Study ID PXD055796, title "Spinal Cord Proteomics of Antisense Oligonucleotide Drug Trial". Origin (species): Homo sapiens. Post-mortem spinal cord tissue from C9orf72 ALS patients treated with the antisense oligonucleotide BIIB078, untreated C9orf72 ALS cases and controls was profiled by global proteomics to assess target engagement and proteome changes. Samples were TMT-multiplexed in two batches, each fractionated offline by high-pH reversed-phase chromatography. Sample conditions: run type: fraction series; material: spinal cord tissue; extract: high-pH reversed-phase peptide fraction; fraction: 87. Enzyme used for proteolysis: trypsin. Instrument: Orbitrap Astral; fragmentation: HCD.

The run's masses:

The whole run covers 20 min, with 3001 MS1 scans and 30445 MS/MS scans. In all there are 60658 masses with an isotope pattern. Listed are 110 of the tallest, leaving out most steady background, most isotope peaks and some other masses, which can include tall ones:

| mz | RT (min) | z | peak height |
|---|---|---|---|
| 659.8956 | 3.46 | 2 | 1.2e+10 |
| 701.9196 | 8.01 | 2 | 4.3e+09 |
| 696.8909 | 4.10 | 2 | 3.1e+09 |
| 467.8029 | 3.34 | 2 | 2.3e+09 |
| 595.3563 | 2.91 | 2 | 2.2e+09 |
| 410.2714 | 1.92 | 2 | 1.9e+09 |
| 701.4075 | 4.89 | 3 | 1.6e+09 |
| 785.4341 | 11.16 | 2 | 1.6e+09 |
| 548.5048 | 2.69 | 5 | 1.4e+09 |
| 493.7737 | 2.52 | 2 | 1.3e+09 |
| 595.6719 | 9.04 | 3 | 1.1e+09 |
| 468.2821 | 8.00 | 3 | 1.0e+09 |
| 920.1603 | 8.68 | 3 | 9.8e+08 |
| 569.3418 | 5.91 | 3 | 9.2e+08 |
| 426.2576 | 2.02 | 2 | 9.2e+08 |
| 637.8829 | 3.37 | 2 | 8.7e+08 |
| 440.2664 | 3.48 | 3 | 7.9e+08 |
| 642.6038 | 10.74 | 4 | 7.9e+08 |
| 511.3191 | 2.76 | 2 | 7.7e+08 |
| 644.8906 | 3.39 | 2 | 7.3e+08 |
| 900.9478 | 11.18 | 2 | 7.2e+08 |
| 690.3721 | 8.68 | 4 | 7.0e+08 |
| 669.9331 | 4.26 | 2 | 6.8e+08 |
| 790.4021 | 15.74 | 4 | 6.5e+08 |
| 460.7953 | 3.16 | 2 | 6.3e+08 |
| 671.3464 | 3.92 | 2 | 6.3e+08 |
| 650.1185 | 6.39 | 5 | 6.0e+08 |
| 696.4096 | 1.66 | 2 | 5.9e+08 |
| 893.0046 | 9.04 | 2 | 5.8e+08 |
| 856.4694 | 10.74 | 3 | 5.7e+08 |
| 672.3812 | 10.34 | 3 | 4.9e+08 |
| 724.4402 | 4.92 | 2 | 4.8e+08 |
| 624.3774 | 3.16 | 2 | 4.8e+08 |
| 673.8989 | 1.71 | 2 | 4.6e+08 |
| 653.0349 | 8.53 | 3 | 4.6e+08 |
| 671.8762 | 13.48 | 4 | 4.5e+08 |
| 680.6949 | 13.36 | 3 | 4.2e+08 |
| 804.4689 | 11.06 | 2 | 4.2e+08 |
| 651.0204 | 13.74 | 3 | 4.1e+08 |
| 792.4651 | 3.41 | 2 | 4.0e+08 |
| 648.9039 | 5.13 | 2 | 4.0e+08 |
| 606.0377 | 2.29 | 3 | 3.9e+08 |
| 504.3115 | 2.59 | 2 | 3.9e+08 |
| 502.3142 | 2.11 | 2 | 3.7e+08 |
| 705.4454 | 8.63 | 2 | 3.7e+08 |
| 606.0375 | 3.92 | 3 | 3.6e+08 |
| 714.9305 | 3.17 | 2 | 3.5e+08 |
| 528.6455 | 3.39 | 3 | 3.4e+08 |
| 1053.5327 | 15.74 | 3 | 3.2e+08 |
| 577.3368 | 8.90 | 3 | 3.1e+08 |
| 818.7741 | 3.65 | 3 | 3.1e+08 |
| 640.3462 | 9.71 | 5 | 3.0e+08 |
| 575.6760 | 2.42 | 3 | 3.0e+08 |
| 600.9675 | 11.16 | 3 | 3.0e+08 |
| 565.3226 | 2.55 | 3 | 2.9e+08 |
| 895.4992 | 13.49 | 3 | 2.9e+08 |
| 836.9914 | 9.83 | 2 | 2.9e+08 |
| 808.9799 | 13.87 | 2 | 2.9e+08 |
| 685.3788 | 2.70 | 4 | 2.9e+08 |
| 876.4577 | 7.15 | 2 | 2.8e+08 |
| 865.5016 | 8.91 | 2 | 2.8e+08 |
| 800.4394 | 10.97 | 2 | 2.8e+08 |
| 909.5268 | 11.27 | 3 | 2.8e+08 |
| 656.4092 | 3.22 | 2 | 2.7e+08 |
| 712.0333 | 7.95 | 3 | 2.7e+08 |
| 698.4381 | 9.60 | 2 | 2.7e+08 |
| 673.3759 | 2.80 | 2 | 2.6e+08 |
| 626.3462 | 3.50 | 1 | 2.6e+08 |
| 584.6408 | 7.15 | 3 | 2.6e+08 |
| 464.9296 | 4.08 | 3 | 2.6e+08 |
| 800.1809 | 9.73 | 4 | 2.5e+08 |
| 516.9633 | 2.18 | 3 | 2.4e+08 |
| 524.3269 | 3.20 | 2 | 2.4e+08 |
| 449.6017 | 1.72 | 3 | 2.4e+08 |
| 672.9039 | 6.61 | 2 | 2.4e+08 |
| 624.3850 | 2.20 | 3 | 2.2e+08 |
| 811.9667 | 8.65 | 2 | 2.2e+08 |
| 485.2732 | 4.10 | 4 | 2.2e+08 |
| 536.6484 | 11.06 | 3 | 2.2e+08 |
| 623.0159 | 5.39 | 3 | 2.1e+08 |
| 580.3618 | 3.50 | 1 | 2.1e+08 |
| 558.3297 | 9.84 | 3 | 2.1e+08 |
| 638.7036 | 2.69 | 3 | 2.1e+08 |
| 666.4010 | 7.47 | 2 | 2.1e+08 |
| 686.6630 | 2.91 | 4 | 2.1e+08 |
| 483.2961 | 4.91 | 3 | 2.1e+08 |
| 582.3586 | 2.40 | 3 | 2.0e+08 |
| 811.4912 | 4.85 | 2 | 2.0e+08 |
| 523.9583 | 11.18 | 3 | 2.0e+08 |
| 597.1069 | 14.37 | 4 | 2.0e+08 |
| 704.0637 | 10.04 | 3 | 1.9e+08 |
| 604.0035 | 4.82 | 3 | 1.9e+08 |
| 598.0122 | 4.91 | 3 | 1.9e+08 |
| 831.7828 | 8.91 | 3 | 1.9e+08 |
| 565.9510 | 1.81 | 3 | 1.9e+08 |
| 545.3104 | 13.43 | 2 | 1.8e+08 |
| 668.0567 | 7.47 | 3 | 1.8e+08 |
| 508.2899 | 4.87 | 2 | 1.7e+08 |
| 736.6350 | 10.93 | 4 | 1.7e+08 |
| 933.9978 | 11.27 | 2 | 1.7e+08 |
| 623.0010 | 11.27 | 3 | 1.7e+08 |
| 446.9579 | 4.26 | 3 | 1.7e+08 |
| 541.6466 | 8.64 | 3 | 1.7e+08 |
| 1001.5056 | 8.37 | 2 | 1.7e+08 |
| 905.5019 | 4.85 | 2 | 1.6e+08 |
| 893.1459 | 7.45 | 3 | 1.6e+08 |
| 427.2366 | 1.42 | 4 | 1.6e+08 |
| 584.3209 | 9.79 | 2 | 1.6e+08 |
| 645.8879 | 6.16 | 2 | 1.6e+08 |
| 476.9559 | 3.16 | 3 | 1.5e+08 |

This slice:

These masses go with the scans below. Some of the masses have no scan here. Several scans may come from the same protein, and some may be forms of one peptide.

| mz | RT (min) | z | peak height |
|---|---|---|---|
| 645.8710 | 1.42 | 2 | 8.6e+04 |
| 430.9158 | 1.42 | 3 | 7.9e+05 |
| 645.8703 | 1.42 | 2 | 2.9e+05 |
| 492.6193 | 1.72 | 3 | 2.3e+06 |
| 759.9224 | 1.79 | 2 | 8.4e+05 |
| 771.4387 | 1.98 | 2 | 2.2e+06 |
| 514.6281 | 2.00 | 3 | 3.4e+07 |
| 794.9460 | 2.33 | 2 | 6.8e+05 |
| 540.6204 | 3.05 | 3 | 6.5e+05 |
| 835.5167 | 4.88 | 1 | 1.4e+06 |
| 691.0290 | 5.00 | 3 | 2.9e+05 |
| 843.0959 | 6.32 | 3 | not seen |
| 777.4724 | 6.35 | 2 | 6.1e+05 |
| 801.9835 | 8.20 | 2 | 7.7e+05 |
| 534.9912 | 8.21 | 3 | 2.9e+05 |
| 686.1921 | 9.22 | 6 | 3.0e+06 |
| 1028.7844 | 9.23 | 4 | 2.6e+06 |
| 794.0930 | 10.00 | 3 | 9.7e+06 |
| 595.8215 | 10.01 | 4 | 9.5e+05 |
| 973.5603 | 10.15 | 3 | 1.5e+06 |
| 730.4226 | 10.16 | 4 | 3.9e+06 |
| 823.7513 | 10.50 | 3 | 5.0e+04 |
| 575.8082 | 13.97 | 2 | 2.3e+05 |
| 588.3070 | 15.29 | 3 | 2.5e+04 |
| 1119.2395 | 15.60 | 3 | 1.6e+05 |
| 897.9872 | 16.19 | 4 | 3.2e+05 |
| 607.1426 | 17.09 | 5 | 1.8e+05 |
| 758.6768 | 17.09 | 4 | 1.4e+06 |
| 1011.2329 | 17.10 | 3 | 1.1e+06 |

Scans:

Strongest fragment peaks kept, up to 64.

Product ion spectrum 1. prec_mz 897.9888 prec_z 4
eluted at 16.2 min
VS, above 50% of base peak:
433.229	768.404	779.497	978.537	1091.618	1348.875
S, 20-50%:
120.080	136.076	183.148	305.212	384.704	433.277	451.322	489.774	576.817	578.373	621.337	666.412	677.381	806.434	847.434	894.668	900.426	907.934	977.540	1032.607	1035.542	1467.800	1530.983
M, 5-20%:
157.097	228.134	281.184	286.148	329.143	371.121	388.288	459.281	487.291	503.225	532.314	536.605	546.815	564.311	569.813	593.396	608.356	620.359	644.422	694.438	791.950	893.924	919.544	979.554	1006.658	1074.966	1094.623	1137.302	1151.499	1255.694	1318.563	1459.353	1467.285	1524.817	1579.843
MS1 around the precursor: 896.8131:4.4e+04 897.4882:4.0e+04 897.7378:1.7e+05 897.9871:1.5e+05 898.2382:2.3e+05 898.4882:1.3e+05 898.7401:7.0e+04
Peak labels: 120.080 [F immonium], 136.076 [Y immonium], 305.212 [cleaved tag], 433.277 [b1], 451.322 [y1], 487.291 [PLIY internal], 564.311 [b2], 621.337 [b3], 666.412 [y3], 768.404 [b4], 779.497 [y4], 978.537 [b6], 1091.618 [b7]
ID: [TMTpro]-QMGFPLIYVEAEQ[Deamidated]VEDDRLLRLSQK[TMTpro] via the M+2 peak - moderate; alternatively [TMTpro]-QMGFPLIYVEAEQVEDDRLLRLSQK[TMTpro] via the M+3 peak - very low
From: Puromycin-sensitive aminopeptidase (NPEPPS, P55786)

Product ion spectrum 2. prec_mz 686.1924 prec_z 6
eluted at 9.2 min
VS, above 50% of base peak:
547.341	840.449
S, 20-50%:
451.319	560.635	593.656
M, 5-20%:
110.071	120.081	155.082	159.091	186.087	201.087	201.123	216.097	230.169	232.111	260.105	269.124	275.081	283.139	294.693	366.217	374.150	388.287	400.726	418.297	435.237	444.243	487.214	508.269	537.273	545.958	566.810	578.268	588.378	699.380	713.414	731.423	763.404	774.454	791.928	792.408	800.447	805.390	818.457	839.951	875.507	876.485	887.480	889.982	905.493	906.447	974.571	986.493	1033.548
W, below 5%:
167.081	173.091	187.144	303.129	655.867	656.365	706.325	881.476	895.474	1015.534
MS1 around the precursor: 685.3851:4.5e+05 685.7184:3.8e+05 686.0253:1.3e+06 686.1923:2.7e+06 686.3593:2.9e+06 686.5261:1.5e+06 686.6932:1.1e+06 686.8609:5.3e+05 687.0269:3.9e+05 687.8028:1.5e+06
Peak labels: 110.071 [H immonium], 155.082 [PG internal], 159.091 [W immonium], 173.091 [AE-CO internal], 186.087 [GQ internal], 201.087 [AE internal], 201.123 [VT internal], 216.097 [SQ internal], 232.111 [C[Carbamidomethyl]V-CO internal], 260.105 [C[Carbamidomethyl]V internal], 275.081 [NC[Carbamidomethyl] internal], 283.139 [PGQ internal], 294.693 [y2^2], 303.129 [SSQ internal], 374.150 [NC[Carbamidomethyl]V internal], 418.297 [b1], 451.319 [y1], 487.214 [PSSSQ internal], 547.341 [b2], 560.635 [y12^3], 578.268 [PGQSHA internal], 588.378 [y2], 593.656 [y13^3], 655.867 [y8^2], 656.365 [y8^2 iso1], 699.380 [y9^2], 713.414 [b4-H2O], 731.423 [b4], 763.404 [y10^2], 774.454 [y3], 791.928 [y11^2], 800.447 [b5-H2O], 818.457 [b5], 840.449 [y12^2], 875.507 [y4], 881.476 [y13-NH3^2], 887.480 [b6-H2O], 889.982 [y13^2], 905.493 [b6], 974.571 [y5], 1015.534 [b7-H2O], 1033.548 [b7]
ID: [TMTpro]-IEPSSSQVAEGQTLDLNC[Carbamidomethyl]VVPGQSHAQVTWHK[TMTpro] via the M+1 peak - very high
From: Basement membrane-specific heparan sulfate proteoglycan core protein (HSPG2, P98160)

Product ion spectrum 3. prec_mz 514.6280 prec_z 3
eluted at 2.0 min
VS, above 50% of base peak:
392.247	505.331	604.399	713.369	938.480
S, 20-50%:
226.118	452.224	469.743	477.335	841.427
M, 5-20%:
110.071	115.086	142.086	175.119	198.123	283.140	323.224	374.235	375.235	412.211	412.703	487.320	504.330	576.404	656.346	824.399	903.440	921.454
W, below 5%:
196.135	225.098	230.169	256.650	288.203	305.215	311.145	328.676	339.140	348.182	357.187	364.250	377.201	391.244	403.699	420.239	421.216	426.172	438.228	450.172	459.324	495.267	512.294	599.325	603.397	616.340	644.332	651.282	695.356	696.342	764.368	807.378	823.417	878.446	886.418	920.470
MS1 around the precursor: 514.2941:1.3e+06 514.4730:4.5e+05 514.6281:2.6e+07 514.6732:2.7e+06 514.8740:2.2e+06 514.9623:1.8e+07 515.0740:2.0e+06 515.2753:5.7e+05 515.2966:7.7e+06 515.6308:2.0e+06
Peak labels: 110.071 [H immonium], 175.119 [y1], 198.123 [PQ-CO internal], 225.098 [SH internal], 226.118 [PQ internal], 256.650 [y4^2], 283.140 [PQG internal], 288.203 [y2], 305.215 [cleaved tag], 328.676 [y6^2], 339.140 [GGSH internal], 348.182 [y7-H2O^2], 357.187 [y7^2], 364.250 [a1], 375.235 [y3], 392.247 [b1], 412.211 [y8-H2O^2], 412.703 [y8-NH3^2], 421.216 [y8^2], 469.743 [y9^2], 477.335 [a2], 487.320 [b2-H2O], 495.267 [y4-NH3], 505.331 [b2], 512.294 [y4], 576.404 [a3], 599.325 [y5], 604.399 [b3], 656.346 [y6], 695.356 [y7-H2O], 696.342 [y7-NH3], 713.369 [y7], 823.417 [y8-H2O], 824.399 [y8-NH3], 841.427 [y8], 920.470 [y9-H2O], 921.454 [y9-NH3], 938.480 [y9]
ID: [TMTpro]-SIVPQGGSHSLR - very high
From: Basement membrane-specific heparan sulfate proteoglycan core protein (HSPG2, P98160)

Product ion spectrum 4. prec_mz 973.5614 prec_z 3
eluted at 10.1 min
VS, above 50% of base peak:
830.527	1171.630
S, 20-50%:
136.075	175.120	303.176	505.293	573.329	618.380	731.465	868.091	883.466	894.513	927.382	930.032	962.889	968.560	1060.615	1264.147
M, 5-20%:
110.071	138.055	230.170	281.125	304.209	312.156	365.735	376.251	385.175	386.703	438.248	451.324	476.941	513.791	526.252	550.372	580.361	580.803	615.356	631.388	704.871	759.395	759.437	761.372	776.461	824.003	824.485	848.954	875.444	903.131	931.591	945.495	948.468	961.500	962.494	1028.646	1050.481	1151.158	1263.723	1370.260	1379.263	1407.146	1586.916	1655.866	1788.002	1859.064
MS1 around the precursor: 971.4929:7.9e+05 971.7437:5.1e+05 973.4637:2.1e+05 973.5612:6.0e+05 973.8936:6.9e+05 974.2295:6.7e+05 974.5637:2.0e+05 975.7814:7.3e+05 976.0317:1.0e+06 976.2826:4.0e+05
Peak labels: 175.120 [y1], 303.176 [y2], 376.251 [b1], 385.175 [EAPS internal], 505.293 [b2], 618.380 [b3], 731.465 [b4], 761.372 [y6], 830.527 [b5], 894.513 [y13^2], 930.032 [y14^2], 931.591 [b6], 961.500 [y8], 1060.615 [b7], 1151.158 [y18^2], 1171.630 [y10], 1263.723 [y20-NH3^2], 1586.916 [y11-NH3], 1788.002 [y13], 1859.064 [y14]
ID: [TMTpro]-AELLVTEAPSK[TMTpro]PITVTVEEQR - very high
From: Basement membrane-specific heparan sulfate proteoglycan core protein (HSPG2, P98160)

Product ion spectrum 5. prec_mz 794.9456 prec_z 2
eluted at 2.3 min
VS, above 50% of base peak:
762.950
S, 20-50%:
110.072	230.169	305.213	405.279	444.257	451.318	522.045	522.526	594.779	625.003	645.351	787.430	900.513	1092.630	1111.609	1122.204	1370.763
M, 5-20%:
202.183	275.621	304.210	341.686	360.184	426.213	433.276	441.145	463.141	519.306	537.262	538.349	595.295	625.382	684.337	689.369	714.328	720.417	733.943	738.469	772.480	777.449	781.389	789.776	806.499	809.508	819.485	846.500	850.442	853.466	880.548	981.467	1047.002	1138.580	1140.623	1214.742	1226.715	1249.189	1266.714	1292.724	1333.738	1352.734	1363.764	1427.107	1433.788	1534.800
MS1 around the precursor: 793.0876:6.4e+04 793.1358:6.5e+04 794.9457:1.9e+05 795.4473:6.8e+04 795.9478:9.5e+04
Peak labels: 305.213 [cleaved tag], 405.279 [a1], 433.276 [b1], 451.318 [y1], 538.349 [y2], 625.382 [y3], 645.351 [b3-CH4SO], 738.469 [y4], 762.950 [parent-CH4SO^2], 787.430 [b5-CH4SO], 809.508 [y5], 880.548 [y6], 900.513 [b6-CH4SO], 1092.630 [y8-CH4SO], 1138.580 [b8]
ID: [TMTpro]-QM[Oxidation]EAALSSK[TMTpro] - high
From: Mitochondrial peptide methionine sulfoxide reductase (MSRA, Q9UJ68)

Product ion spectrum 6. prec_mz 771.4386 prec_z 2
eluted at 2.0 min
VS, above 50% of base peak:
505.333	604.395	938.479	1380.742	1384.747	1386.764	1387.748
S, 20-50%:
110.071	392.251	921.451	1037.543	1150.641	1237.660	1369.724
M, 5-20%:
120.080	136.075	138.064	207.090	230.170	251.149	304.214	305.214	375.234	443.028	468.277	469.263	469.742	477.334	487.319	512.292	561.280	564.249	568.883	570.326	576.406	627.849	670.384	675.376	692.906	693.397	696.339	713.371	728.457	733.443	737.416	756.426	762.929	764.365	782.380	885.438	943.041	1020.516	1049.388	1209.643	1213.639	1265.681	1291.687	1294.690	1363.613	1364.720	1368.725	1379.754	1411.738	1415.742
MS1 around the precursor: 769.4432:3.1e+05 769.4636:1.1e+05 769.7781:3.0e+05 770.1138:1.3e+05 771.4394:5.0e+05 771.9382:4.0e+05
Same neutral mass as scan 3, in a different charge state and at about the same time. Recurring here: that scan's b1, b2, b3, y3, y4, y7, y9 and y9^2.
Peak labels: 110.071 [H immonium], 305.214 [cleaved tag], 375.234 [y3], 392.251 [b1], 469.742 [y9^2], 477.334 [a2], 487.319 [b2-H2O], 505.333 [b2], 512.292 [y4], 564.249 [PQGGSH internal], 576.406 [a3], 604.395 [b3], 627.849 [b10^2], 675.376 [b11-H2O^2], 696.339 [y7-NH3], 713.371 [y7], 762.929 [parent-NH3^2], 921.451 [y9-NH3], 938.479 [y9], 1020.516 [y10-NH3], 1037.543 [y10], 1150.641 [y11], 1237.660 [b10-NH3]
ID: [TMTpro]-SIVPQGGSHSLR - very high
From: Basement membrane-specific heparan sulfate proteoglycan core protein (HSPG2, P98160)

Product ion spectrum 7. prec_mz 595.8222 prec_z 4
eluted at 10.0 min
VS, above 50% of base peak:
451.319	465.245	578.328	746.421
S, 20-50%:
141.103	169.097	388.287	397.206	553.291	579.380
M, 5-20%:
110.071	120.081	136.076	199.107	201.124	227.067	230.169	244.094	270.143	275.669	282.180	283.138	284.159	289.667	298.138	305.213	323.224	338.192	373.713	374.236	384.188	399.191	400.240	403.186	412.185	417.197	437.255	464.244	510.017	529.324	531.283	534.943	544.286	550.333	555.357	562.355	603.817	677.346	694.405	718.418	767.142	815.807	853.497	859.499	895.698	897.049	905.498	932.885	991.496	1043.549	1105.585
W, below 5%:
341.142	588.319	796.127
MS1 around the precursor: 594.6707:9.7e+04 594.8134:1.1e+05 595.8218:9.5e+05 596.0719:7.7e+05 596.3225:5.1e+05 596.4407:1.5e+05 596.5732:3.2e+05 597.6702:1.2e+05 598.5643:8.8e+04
Peak labels: 141.103 [PA-CO internal], 169.097 [PA internal], 199.107 [TP internal], 201.124 [SL internal], 244.094 [NE internal], 270.143 [TPA internal], 282.180 [IPA internal], 283.138 [PAN internal], 305.213 [cleaved tag], 384.188 [TPAN internal], 397.206 [PALD internal], 412.185 [PANE internal], 417.197 [DSLT internal], 437.255 [a1], 451.319 [y1], 465.245 [b1], 544.286 [y7-H2O^2], 550.333 [a2], 553.291 [y7^2], 562.355 [y2-NH3], 578.328 [b2], 579.380 [y2], 603.817 [y8^2], 694.405 [y3], 718.418 [a4], 746.421 [b4], 859.499 [b5], 991.496 [y6-NH3], 1043.549 [b7-H2O], 1105.585 [y7]
ID: [TMTpro]-C[Carbamidomethyl]IPALDSLTPANEDQK[TMTpro] - very high
From: 60 kDa heat shock protein, mitochondrial (HSPD1, P10809)

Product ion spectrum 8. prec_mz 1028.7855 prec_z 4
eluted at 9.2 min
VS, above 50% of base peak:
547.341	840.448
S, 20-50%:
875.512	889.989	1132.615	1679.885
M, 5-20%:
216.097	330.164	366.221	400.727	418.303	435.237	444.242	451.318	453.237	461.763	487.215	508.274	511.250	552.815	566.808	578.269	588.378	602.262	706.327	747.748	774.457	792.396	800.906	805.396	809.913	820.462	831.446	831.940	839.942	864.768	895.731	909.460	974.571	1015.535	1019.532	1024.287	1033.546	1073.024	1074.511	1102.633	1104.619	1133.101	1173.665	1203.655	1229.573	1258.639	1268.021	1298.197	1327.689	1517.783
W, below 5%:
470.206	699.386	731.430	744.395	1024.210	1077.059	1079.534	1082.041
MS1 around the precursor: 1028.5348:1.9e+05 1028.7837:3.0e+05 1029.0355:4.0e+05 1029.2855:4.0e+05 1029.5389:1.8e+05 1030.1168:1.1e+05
Peak labels: 216.097 [SQ internal], 330.164 [TLD internal], 418.303 [b1], 451.318 [y1], 487.215 [PSSSQ internal], 547.341 [b2], 578.269 [PGQSHA internal], 588.378 [y2], 699.386 [y9^2], 731.430 [b4], 774.457 [y3], 831.446 [y12-H2O^2], 831.940 [y12-NH3^2], 840.448 [y12^2], 875.512 [y4], 889.989 [y13^2], 974.571 [y5], 1015.535 [b7-H2O], 1019.532 [y15^2], 1024.287 [parent-NH3^4], 1033.546 [b7], 1102.633 [y6], 1104.619 [a8], 1132.615 [b8], 1133.101 [y17^2], 1173.665 [y7], 1203.655 [b9], 1517.783 [b12], 1679.885 [y12]
ID: [TMTpro]-IEPSSSQVAEGQTLDLNC[Carbamidomethyl]VVPGQSHAQVTWHK[TMTpro] via the M+1 peak - very high
From: Basement membrane-specific heparan sulfate proteoglycan core protein (HSPG2, P98160)

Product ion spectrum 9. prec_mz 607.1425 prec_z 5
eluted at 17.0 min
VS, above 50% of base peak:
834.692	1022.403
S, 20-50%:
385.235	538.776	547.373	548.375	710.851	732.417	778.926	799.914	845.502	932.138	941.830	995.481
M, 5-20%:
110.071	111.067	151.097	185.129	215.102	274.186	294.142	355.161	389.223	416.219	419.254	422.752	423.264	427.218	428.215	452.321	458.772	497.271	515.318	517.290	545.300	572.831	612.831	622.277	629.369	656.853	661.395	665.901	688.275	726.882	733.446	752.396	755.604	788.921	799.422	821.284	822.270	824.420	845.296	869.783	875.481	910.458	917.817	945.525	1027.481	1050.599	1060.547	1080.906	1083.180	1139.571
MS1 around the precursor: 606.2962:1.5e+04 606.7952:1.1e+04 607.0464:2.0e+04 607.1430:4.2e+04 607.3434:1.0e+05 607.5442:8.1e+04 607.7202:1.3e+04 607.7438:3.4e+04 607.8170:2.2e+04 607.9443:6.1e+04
Peak labels: 419.254 [b1], 515.318 [b2-NH3], 548.375 [y2], 661.395 [b3], 732.417 [b4], 845.502 [b5]
ID: [TMTpro]-NLEALALDLMEPEQAVDLTLPK[TMTpro] - low
From: X-ray repair cross-complementing protein 6 (XRCC6, P12956), if the peptide is right

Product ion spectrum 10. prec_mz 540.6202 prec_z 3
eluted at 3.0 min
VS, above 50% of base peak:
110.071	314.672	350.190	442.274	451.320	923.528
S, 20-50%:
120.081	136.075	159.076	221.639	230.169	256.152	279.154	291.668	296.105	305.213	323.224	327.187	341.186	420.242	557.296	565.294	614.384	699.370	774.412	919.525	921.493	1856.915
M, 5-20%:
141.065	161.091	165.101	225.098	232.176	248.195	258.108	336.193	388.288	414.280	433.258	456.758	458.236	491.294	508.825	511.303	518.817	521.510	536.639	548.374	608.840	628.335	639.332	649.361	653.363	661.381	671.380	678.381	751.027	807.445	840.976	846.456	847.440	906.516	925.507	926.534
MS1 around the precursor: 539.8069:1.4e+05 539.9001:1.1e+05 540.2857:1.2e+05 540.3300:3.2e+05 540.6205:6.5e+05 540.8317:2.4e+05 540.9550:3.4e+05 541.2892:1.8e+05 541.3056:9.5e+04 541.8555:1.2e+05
Peak labels: 110.071 [H immonium], 120.081 [F immonium], 136.075 [Y immonium], 221.639 [b1^2], 258.108 [N[Deamidated]AA internal], 279.154 [b2^2], 305.213 [cleaved tag], 314.672 [b3^2], 341.186 [b4-H2O^2], 350.190 [b4^2], 414.280 [a1], 442.274 [b1], 451.320 [y1], 557.296 [b2], 614.384 [y2], 628.335 [b3], 671.380 [a4], 699.370 [b4], 774.412 [y3], 846.456 [b5], 921.493 [y4]
ID: [TMTpro]-HN[Deamidated]AAFC[Carbamidomethyl]YK[TMTpro] - very high
From: Sorbitol dehydrogenase (SORD, Q00796)

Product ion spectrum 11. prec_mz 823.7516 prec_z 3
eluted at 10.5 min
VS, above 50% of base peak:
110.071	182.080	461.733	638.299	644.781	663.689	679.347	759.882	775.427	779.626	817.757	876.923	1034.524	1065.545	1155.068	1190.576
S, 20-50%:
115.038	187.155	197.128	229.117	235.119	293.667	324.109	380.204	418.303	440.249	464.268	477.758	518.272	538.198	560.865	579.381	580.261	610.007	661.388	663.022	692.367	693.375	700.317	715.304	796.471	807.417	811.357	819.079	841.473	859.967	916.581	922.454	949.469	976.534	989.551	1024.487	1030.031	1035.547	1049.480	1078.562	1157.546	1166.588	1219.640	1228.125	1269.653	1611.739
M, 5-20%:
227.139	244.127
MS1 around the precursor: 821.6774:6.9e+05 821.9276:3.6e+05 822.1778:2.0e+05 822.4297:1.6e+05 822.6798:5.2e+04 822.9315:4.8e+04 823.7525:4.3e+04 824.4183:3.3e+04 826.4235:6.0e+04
Peak labels: 182.080 [y1], 418.303 [b1], 661.388 [b3], 775.427 [b4], 817.757 [parent-H2O^3], 859.967 [b12^2], 922.454 [b5], 1030.031 [b15^2], 1035.547 [b6], 1065.545 [b16^2], 1166.588 [b7], 1190.576 [y11]
ID: [TMTpro]-LENNM[Oxidation]LMLPSVRPQDAGTY - very high
From: Basement membrane-specific heparan sulfate proteoglycan core protein (HSPG2, P98160)

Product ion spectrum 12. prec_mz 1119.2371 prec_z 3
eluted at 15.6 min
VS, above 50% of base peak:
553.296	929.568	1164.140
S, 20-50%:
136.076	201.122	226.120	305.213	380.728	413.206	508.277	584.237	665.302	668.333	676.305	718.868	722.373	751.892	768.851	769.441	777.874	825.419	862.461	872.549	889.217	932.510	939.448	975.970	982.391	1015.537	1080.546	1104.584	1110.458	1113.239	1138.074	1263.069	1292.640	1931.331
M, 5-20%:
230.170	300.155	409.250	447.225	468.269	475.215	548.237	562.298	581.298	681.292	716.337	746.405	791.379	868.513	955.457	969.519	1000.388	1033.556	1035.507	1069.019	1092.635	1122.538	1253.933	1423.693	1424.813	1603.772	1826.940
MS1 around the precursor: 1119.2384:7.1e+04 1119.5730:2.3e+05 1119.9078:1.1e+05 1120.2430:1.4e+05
Peak labels: 136.076 [Y immonium], 305.213 [cleaved tag], 468.269 [b1], 769.441 [b4], 932.510 [b5], 1015.537 [b6-H2O], 1033.556 [b6], 1104.584 [b7], 1113.239 [parent-H2O^3]
ID: [TMTpro]-YTLSYTAGPQGSPLSDPDVQITGNNIMLV - low
From: Basement membrane-specific heparan sulfate proteoglycan core protein (HSPG2, P98160), if the peptide is right

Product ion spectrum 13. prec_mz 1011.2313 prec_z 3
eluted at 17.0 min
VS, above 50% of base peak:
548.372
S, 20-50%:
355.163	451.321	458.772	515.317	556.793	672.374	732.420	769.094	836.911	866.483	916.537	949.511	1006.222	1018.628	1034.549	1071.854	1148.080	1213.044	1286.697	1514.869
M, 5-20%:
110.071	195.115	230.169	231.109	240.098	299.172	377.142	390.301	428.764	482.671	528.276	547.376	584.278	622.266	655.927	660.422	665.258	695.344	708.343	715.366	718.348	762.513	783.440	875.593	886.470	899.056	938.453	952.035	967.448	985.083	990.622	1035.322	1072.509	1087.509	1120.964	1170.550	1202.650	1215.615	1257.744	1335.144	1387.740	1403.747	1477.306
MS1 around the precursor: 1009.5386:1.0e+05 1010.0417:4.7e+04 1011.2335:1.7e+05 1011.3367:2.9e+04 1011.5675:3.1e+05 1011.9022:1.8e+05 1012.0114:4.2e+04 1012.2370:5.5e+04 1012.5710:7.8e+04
Peak labels: 299.172 [QAV internal], 355.163 [PEQ internal], 451.321 [y1], 515.317 [b2-NH3], 548.372 [y2], 732.420 [b4], 762.513 [y4], 875.593 [y5], 916.537 [b6], 990.622 [y6], 1257.744 [b9], 1514.869 [y11]
ID: [TMTpro]-NLEALALDLMEPEQAVDLTLPK[TMTpro] - high
From: X-ray repair cross-complementing protein 6 (XRCC6, P12956)

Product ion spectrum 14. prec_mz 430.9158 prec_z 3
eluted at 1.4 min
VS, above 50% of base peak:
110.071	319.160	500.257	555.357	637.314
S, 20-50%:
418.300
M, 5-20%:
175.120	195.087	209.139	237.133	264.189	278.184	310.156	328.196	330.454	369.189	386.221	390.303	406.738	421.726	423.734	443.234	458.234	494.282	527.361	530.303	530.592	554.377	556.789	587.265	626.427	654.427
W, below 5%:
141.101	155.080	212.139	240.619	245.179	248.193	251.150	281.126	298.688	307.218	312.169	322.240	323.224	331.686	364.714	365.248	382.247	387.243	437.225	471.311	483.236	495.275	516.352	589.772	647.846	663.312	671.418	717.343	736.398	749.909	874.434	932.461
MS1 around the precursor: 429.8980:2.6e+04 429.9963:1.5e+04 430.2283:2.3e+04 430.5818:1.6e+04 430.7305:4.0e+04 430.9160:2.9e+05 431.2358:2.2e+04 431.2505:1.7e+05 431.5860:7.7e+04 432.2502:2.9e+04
Peak labels: 110.071 [H immonium], 155.080 [GP internal], 175.120 [y1], 195.087 [HG internal], 209.139 [HV-CO internal], 237.133 [HV internal], 278.184 [b2^2], 312.169 [y3-NH3], 319.160 [y7^2], 369.189 [y4-NH3], 386.221 [y4], 387.243 [b4-H2O^2], 390.303 [a1], 418.300 [b1], 437.225 [y9^2], 443.234 [y5], 483.236 [y6-NH3], 500.257 [y6], 527.361 [a2], 555.357 [b2], 626.427 [a3], 637.314 [y7], 654.427 [b3], 736.398 [y8]
ID: [TMTpro]-LHVHGGGGPR - very high
From: Basement membrane-specific heparan sulfate proteoglycan core protein (HSPG2, P98160)

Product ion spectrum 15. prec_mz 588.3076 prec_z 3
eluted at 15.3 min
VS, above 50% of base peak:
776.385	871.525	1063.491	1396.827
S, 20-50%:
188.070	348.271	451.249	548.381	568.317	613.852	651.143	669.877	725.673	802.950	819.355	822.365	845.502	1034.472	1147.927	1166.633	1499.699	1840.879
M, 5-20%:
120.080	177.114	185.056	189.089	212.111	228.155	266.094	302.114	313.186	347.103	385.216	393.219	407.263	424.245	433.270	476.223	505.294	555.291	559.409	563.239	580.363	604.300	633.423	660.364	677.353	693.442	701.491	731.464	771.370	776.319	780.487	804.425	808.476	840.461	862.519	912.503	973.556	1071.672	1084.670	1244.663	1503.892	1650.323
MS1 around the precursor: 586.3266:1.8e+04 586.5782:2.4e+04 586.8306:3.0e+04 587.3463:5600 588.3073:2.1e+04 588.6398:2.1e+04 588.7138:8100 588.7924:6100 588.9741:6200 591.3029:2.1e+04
Peak labels: nothing assigned
ID: unknown

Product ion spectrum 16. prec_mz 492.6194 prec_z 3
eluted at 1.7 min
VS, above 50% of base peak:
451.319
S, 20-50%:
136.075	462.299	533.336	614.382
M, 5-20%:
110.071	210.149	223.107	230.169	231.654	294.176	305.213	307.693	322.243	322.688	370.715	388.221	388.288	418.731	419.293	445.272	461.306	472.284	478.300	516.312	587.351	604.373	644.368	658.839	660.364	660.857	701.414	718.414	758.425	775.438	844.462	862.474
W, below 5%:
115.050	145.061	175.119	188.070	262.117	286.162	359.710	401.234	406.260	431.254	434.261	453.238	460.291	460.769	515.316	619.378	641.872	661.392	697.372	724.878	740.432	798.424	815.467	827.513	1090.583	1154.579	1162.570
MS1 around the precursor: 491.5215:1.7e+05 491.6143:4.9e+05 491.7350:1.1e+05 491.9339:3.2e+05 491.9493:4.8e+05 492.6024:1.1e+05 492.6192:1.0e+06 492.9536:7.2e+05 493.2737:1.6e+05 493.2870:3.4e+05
Peak labels: 136.075 [Y immonium], 305.213 [cleaved tag], 307.693 [y2^2], 322.688 [b3-NH3^2], 388.221 [b4^2], 406.260 [a1], 434.261 [b1], 451.319 [y1], 614.382 [y2], 644.368 [b3-NH3], 661.392 [b3], 701.414 [y3], 775.438 [b4], 798.424 [y4-NH3], 815.467 [y4], 844.462 [b5-H2O], 862.474 [b5]
ID: [TMTpro]-ERANSYK[TMTpro] - moderate
From: Ankyrin repeat and LEM domain-containing protein 2 (ANKLE2, Q86XL3), if the peptide is right

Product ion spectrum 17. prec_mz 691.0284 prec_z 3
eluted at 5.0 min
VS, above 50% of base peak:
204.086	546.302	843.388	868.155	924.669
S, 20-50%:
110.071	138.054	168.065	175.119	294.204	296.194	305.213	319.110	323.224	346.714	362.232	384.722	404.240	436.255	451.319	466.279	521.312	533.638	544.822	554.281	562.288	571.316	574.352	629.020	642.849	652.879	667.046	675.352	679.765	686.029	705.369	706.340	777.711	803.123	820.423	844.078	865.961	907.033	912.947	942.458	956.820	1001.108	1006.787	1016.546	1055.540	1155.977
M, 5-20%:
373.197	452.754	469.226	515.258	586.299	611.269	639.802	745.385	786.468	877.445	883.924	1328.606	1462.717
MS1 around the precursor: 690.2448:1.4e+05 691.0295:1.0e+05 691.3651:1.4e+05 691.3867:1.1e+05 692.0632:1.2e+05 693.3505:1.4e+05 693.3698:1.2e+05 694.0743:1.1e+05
Peak labels: 110.071 [H immonium], 175.119 [y1], 305.213 [cleaved tag], 319.110 [C[Carbamidomethyl]SA internal], 436.255 [b1], 546.302 [y6], 705.369 [y14^2], 706.340 [y7], 745.385 [b4-H2O], 820.423 [b5], 843.388 [y8], 942.458 [y9], 1016.546 [b7], 1055.540 [y10]
ID: [TMTpro]-MPETGPVLVHC[Carbamidomethyl]SAGVGR - very high
From: Receptor-type tyrosine-protein phosphatase gamma (PTPRG, P23470)

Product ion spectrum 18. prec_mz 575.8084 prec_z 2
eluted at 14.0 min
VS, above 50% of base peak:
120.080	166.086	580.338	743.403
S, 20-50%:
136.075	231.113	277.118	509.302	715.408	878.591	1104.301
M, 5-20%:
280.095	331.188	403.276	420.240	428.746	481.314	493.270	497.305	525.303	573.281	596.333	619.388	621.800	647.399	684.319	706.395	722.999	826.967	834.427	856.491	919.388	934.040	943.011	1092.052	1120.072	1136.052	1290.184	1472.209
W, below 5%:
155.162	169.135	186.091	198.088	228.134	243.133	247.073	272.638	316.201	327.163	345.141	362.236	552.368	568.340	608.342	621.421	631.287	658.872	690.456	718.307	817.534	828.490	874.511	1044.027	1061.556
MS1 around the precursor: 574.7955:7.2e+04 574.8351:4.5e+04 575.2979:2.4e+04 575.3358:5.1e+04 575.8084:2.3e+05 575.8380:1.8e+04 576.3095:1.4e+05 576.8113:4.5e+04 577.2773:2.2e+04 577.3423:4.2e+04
Peak labels: 120.080 [F immonium], 136.075 [Y immonium], 166.086 [y1], 243.133 [IE internal], 277.118 [y2-H2O], 362.236 [b1], 481.314 [a2], 509.302 [b2], 580.338 [b3], 715.408 [a4], 743.403 [b4], 828.490 [a5], 856.491 [b5]
ID: [TMTpro]-GFAYIEF - very high
From: Polyadenylate-binding protein 2 (PABPN1, Q86U42) (or a close relative)

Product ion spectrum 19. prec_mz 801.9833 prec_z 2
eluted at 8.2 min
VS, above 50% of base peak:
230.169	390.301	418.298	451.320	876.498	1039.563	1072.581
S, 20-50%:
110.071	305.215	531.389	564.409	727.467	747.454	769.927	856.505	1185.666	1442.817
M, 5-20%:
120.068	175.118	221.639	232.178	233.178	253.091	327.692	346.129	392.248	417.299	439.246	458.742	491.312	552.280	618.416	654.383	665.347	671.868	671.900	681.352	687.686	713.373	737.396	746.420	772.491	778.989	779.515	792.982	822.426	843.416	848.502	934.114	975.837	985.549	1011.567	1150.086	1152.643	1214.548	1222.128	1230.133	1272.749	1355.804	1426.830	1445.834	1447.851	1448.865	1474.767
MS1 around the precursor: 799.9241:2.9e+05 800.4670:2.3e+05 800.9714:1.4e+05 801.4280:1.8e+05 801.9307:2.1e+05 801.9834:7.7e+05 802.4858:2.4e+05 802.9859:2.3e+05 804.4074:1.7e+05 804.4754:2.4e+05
Peak labels: 305.215 [cleaved tag], 390.301 [a1], 418.298 [b1], 451.320 [y1], 531.389 [b2], 564.409 [y2], 618.416 [b3], 727.467 [y3], 747.454 [b4], 792.982 [parent-H2O^2], 848.502 [a5], 856.505 [y4], 876.498 [b5], 985.549 [y5], 1011.567 [a6], 1039.563 [b6], 1072.581 [y6], 1152.643 [b7], 1185.666 [y7]
ID: [TMTpro]-IISEEYIK[TMTpro] - very high
From: Archaemetzincin-2 (AMZ2, Q86W34)

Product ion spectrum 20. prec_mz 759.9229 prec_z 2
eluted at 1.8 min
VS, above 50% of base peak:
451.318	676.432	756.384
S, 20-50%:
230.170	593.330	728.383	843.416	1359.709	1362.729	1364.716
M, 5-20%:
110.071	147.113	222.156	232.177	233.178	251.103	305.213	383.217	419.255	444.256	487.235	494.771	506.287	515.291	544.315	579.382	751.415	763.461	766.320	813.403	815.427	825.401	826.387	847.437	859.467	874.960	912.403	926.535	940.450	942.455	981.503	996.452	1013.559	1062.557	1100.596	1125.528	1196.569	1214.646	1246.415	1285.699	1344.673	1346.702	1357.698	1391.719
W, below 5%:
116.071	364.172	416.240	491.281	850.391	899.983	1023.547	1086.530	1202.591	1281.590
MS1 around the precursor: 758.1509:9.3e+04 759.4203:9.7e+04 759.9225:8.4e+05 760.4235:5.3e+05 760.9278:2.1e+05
Peak labels: 251.103 [SY internal], 305.213 [cleaved tag], 419.255 [b1], 451.318 [y1], 506.287 [b2], 579.382 [y2], 593.330 [b3], 676.432 [y3], 751.415 [parent-NH3^2], 756.384 [b4], 763.461 [y4], 815.427 [a5], 825.401 [b5-H2O], 826.387 [b5-NH3], 843.416 [b5], 926.535 [y5], 1013.559 [y6], 1100.596 [y7]
ID: [TMTpro]-NSSYSPQK[TMTpro] - very high
From: Protein FAM171B (FAM171B, Q6P995)

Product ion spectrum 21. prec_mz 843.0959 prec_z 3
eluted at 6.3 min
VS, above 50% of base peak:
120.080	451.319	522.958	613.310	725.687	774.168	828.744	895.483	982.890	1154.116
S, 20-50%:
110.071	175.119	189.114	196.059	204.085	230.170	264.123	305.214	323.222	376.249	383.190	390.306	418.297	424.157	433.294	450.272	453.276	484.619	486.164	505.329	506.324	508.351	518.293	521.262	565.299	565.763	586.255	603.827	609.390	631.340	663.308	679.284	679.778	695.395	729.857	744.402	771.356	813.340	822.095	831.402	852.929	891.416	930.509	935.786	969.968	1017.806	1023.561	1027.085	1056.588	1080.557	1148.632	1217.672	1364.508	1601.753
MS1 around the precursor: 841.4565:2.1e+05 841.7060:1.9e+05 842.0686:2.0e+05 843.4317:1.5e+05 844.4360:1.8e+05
Peak labels: 110.071 [H immonium], 120.080 [F immonium], 305.214 [cleaved tag], 390.306 [a1], 418.297 [b1], 424.157 [HGND internal], 451.319 [y1], 505.329 [y2-NH3], 565.299 [y8^2], 609.390 [y3], 613.310 [y9-H2O^2], 895.483 [y6], 1023.561 [b6-NH3], 1601.753 [y12]
ID: [TMTpro]-IM[Oxidation]LFTNEDNPHGNDSAK[TMTpro] - low
From: X-ray repair cross-complementing protein 6 (XRCC6, P12956), if the peptide is right

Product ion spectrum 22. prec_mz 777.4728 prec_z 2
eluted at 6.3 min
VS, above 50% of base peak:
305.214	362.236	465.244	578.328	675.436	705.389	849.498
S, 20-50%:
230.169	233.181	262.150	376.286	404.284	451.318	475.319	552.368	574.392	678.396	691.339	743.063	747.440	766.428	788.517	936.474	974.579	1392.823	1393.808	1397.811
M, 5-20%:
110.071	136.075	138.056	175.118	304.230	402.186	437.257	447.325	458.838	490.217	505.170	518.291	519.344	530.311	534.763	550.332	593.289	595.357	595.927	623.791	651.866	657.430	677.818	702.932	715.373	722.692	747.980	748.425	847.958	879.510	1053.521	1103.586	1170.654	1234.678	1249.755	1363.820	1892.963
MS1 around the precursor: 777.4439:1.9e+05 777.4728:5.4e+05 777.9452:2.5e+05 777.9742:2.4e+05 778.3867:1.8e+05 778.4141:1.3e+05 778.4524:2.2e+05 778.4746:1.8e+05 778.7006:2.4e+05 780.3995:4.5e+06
Peak labels: 305.214 [cleaved tag], 362.236 [b1], 447.325 [a2], 451.318 [y1], 475.319 [b2], 574.392 [b3], 657.430 [b4-H2O], 675.436 [b4], 748.425 [y4-H2O], 766.428 [y4], 788.517 [b5], 879.510 [y5], 974.579 [b7]
ID: [TMTpro]-GIVTIGEEK[TMTpro] - very high
From: Neuronal membrane glycoprotein M6-a (GPM6A, P51674)

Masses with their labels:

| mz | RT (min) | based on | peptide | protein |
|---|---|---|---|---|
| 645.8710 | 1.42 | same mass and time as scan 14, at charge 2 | [TMTpro]-LHVHGGGGPR | HSPG2 |
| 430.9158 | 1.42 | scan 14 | [TMTpro]-LHVHGGGGPR | HSPG2 |
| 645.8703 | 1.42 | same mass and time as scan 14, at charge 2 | [TMTpro]-LHVHGGGGPR | HSPG2 |
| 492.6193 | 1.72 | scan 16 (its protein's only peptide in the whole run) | [TMTpro]-ERANSYK[TMTpro] (uncertain) | ANKLE2, if the peptide is right (rests on one peptide) |
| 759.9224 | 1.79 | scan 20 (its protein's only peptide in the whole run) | [TMTpro]-NSSYSPQK[TMTpro] | FAM171B (rests on one peptide) |
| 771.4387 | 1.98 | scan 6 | [TMTpro]-SIVPQGGSHSLR | HSPG2 |
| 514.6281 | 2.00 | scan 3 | [TMTpro]-SIVPQGGSHSLR | HSPG2 |
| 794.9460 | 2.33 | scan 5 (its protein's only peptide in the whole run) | [TMTpro]-QM[Oxidation]EAALSSK[TMTpro] | MSRA (rests on one peptide) |
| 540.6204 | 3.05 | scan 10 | [TMTpro]-HN[Deamidated]AAFC[Carbamidomethyl]YK[TMTpro] | SORD |
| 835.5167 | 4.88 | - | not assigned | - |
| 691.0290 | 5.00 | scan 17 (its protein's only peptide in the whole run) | [TMTpro]-MPETGPVLVHC[Carbamidomethyl]SAGVGR | PTPRG (rests on one peptide) |
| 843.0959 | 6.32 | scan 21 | [TMTpro]-IM[Oxidation]LFTNEDNPHGNDSAK[TMTpro] (uncertain) | XRCC6, if the peptide is right |
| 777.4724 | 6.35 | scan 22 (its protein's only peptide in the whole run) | [TMTpro]-GIVTIGEEK[TMTpro] | GPM6A (rests on one peptide) |
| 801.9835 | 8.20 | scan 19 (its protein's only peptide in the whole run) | [TMTpro]-IISEEYIK[TMTpro] | AMZ2 (rests on one peptide) |
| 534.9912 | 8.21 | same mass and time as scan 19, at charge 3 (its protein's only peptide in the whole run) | [TMTpro]-IISEEYIK[TMTpro] | AMZ2 (rests on one peptide) |
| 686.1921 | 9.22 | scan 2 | [TMTpro]-IEPSSSQVAEGQTLDLNC[Carbamidomethyl]VVPGQSHAQVTWHK[TMTpro] via the M+1 peak | HSPG2 |
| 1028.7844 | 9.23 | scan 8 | [TMTpro]-IEPSSSQVAEGQTLDLNC[Carbamidomethyl]VVPGQSHAQVTWHK[TMTpro] via the M+1 peak | HSPG2 |
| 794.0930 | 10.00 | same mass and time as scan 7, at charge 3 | [TMTpro]-C[Carbamidomethyl]IPALDSLTPANEDQK[TMTpro] | HSPD1 |
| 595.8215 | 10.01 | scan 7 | [TMTpro]-C[Carbamidomethyl]IPALDSLTPANEDQK[TMTpro] | HSPD1 |
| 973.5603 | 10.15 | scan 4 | [TMTpro]-AELLVTEAPSK[TMTpro]PITVTVEEQR | HSPG2 |
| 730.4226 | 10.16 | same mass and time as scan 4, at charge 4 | [TMTpro]-AELLVTEAPSK[TMTpro]PITVTVEEQR | HSPG2 |
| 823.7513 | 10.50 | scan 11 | [TMTpro]-LENNM[Oxidation]LMLPSVRPQDAGTY | HSPG2 |
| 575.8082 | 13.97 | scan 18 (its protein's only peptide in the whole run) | [TMTpro]-GFAYIEF | PABPN1 (or a close relative) (rests on one peptide) |
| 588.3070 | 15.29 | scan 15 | not assigned | - |
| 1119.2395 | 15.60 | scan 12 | [TMTpro]-YTLSYTAGPQGSPLSDPDVQITGNNIMLV (uncertain) | HSPG2, if the peptide is right |
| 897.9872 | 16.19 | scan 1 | [TMTpro]-QMGFPLIYVEAEQ[Deamidated]VEDDRLLRLSQK[TMTpro] via the M+2 peak (uncertain) | NPEPPS |
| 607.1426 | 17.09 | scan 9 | [TMTpro]-NLEALALDLMEPEQAVDLTLPK[TMTpro] (uncertain) | XRCC6, if the peptide is right |
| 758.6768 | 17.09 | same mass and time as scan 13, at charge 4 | [TMTpro]-NLEALALDLMEPEQAVDLTLPK[TMTpro] | XRCC6 |
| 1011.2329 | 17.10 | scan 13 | [TMTpro]-NLEALALDLMEPEQAVDLTLPK[TMTpro] | XRCC6 |

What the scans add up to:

- Scans 2, 3, 4, 6, 8, 11 and 14: 5 peptides of Basement membrane-specific heparan sulfate proteoglycan core protein (HSPG2, P98160). These scans cover residues 1686-1697, 1759-1779, 1948-1957, 2345-2376 and 3621-3639 of its 4391 residues. Scan 12 may belong here too.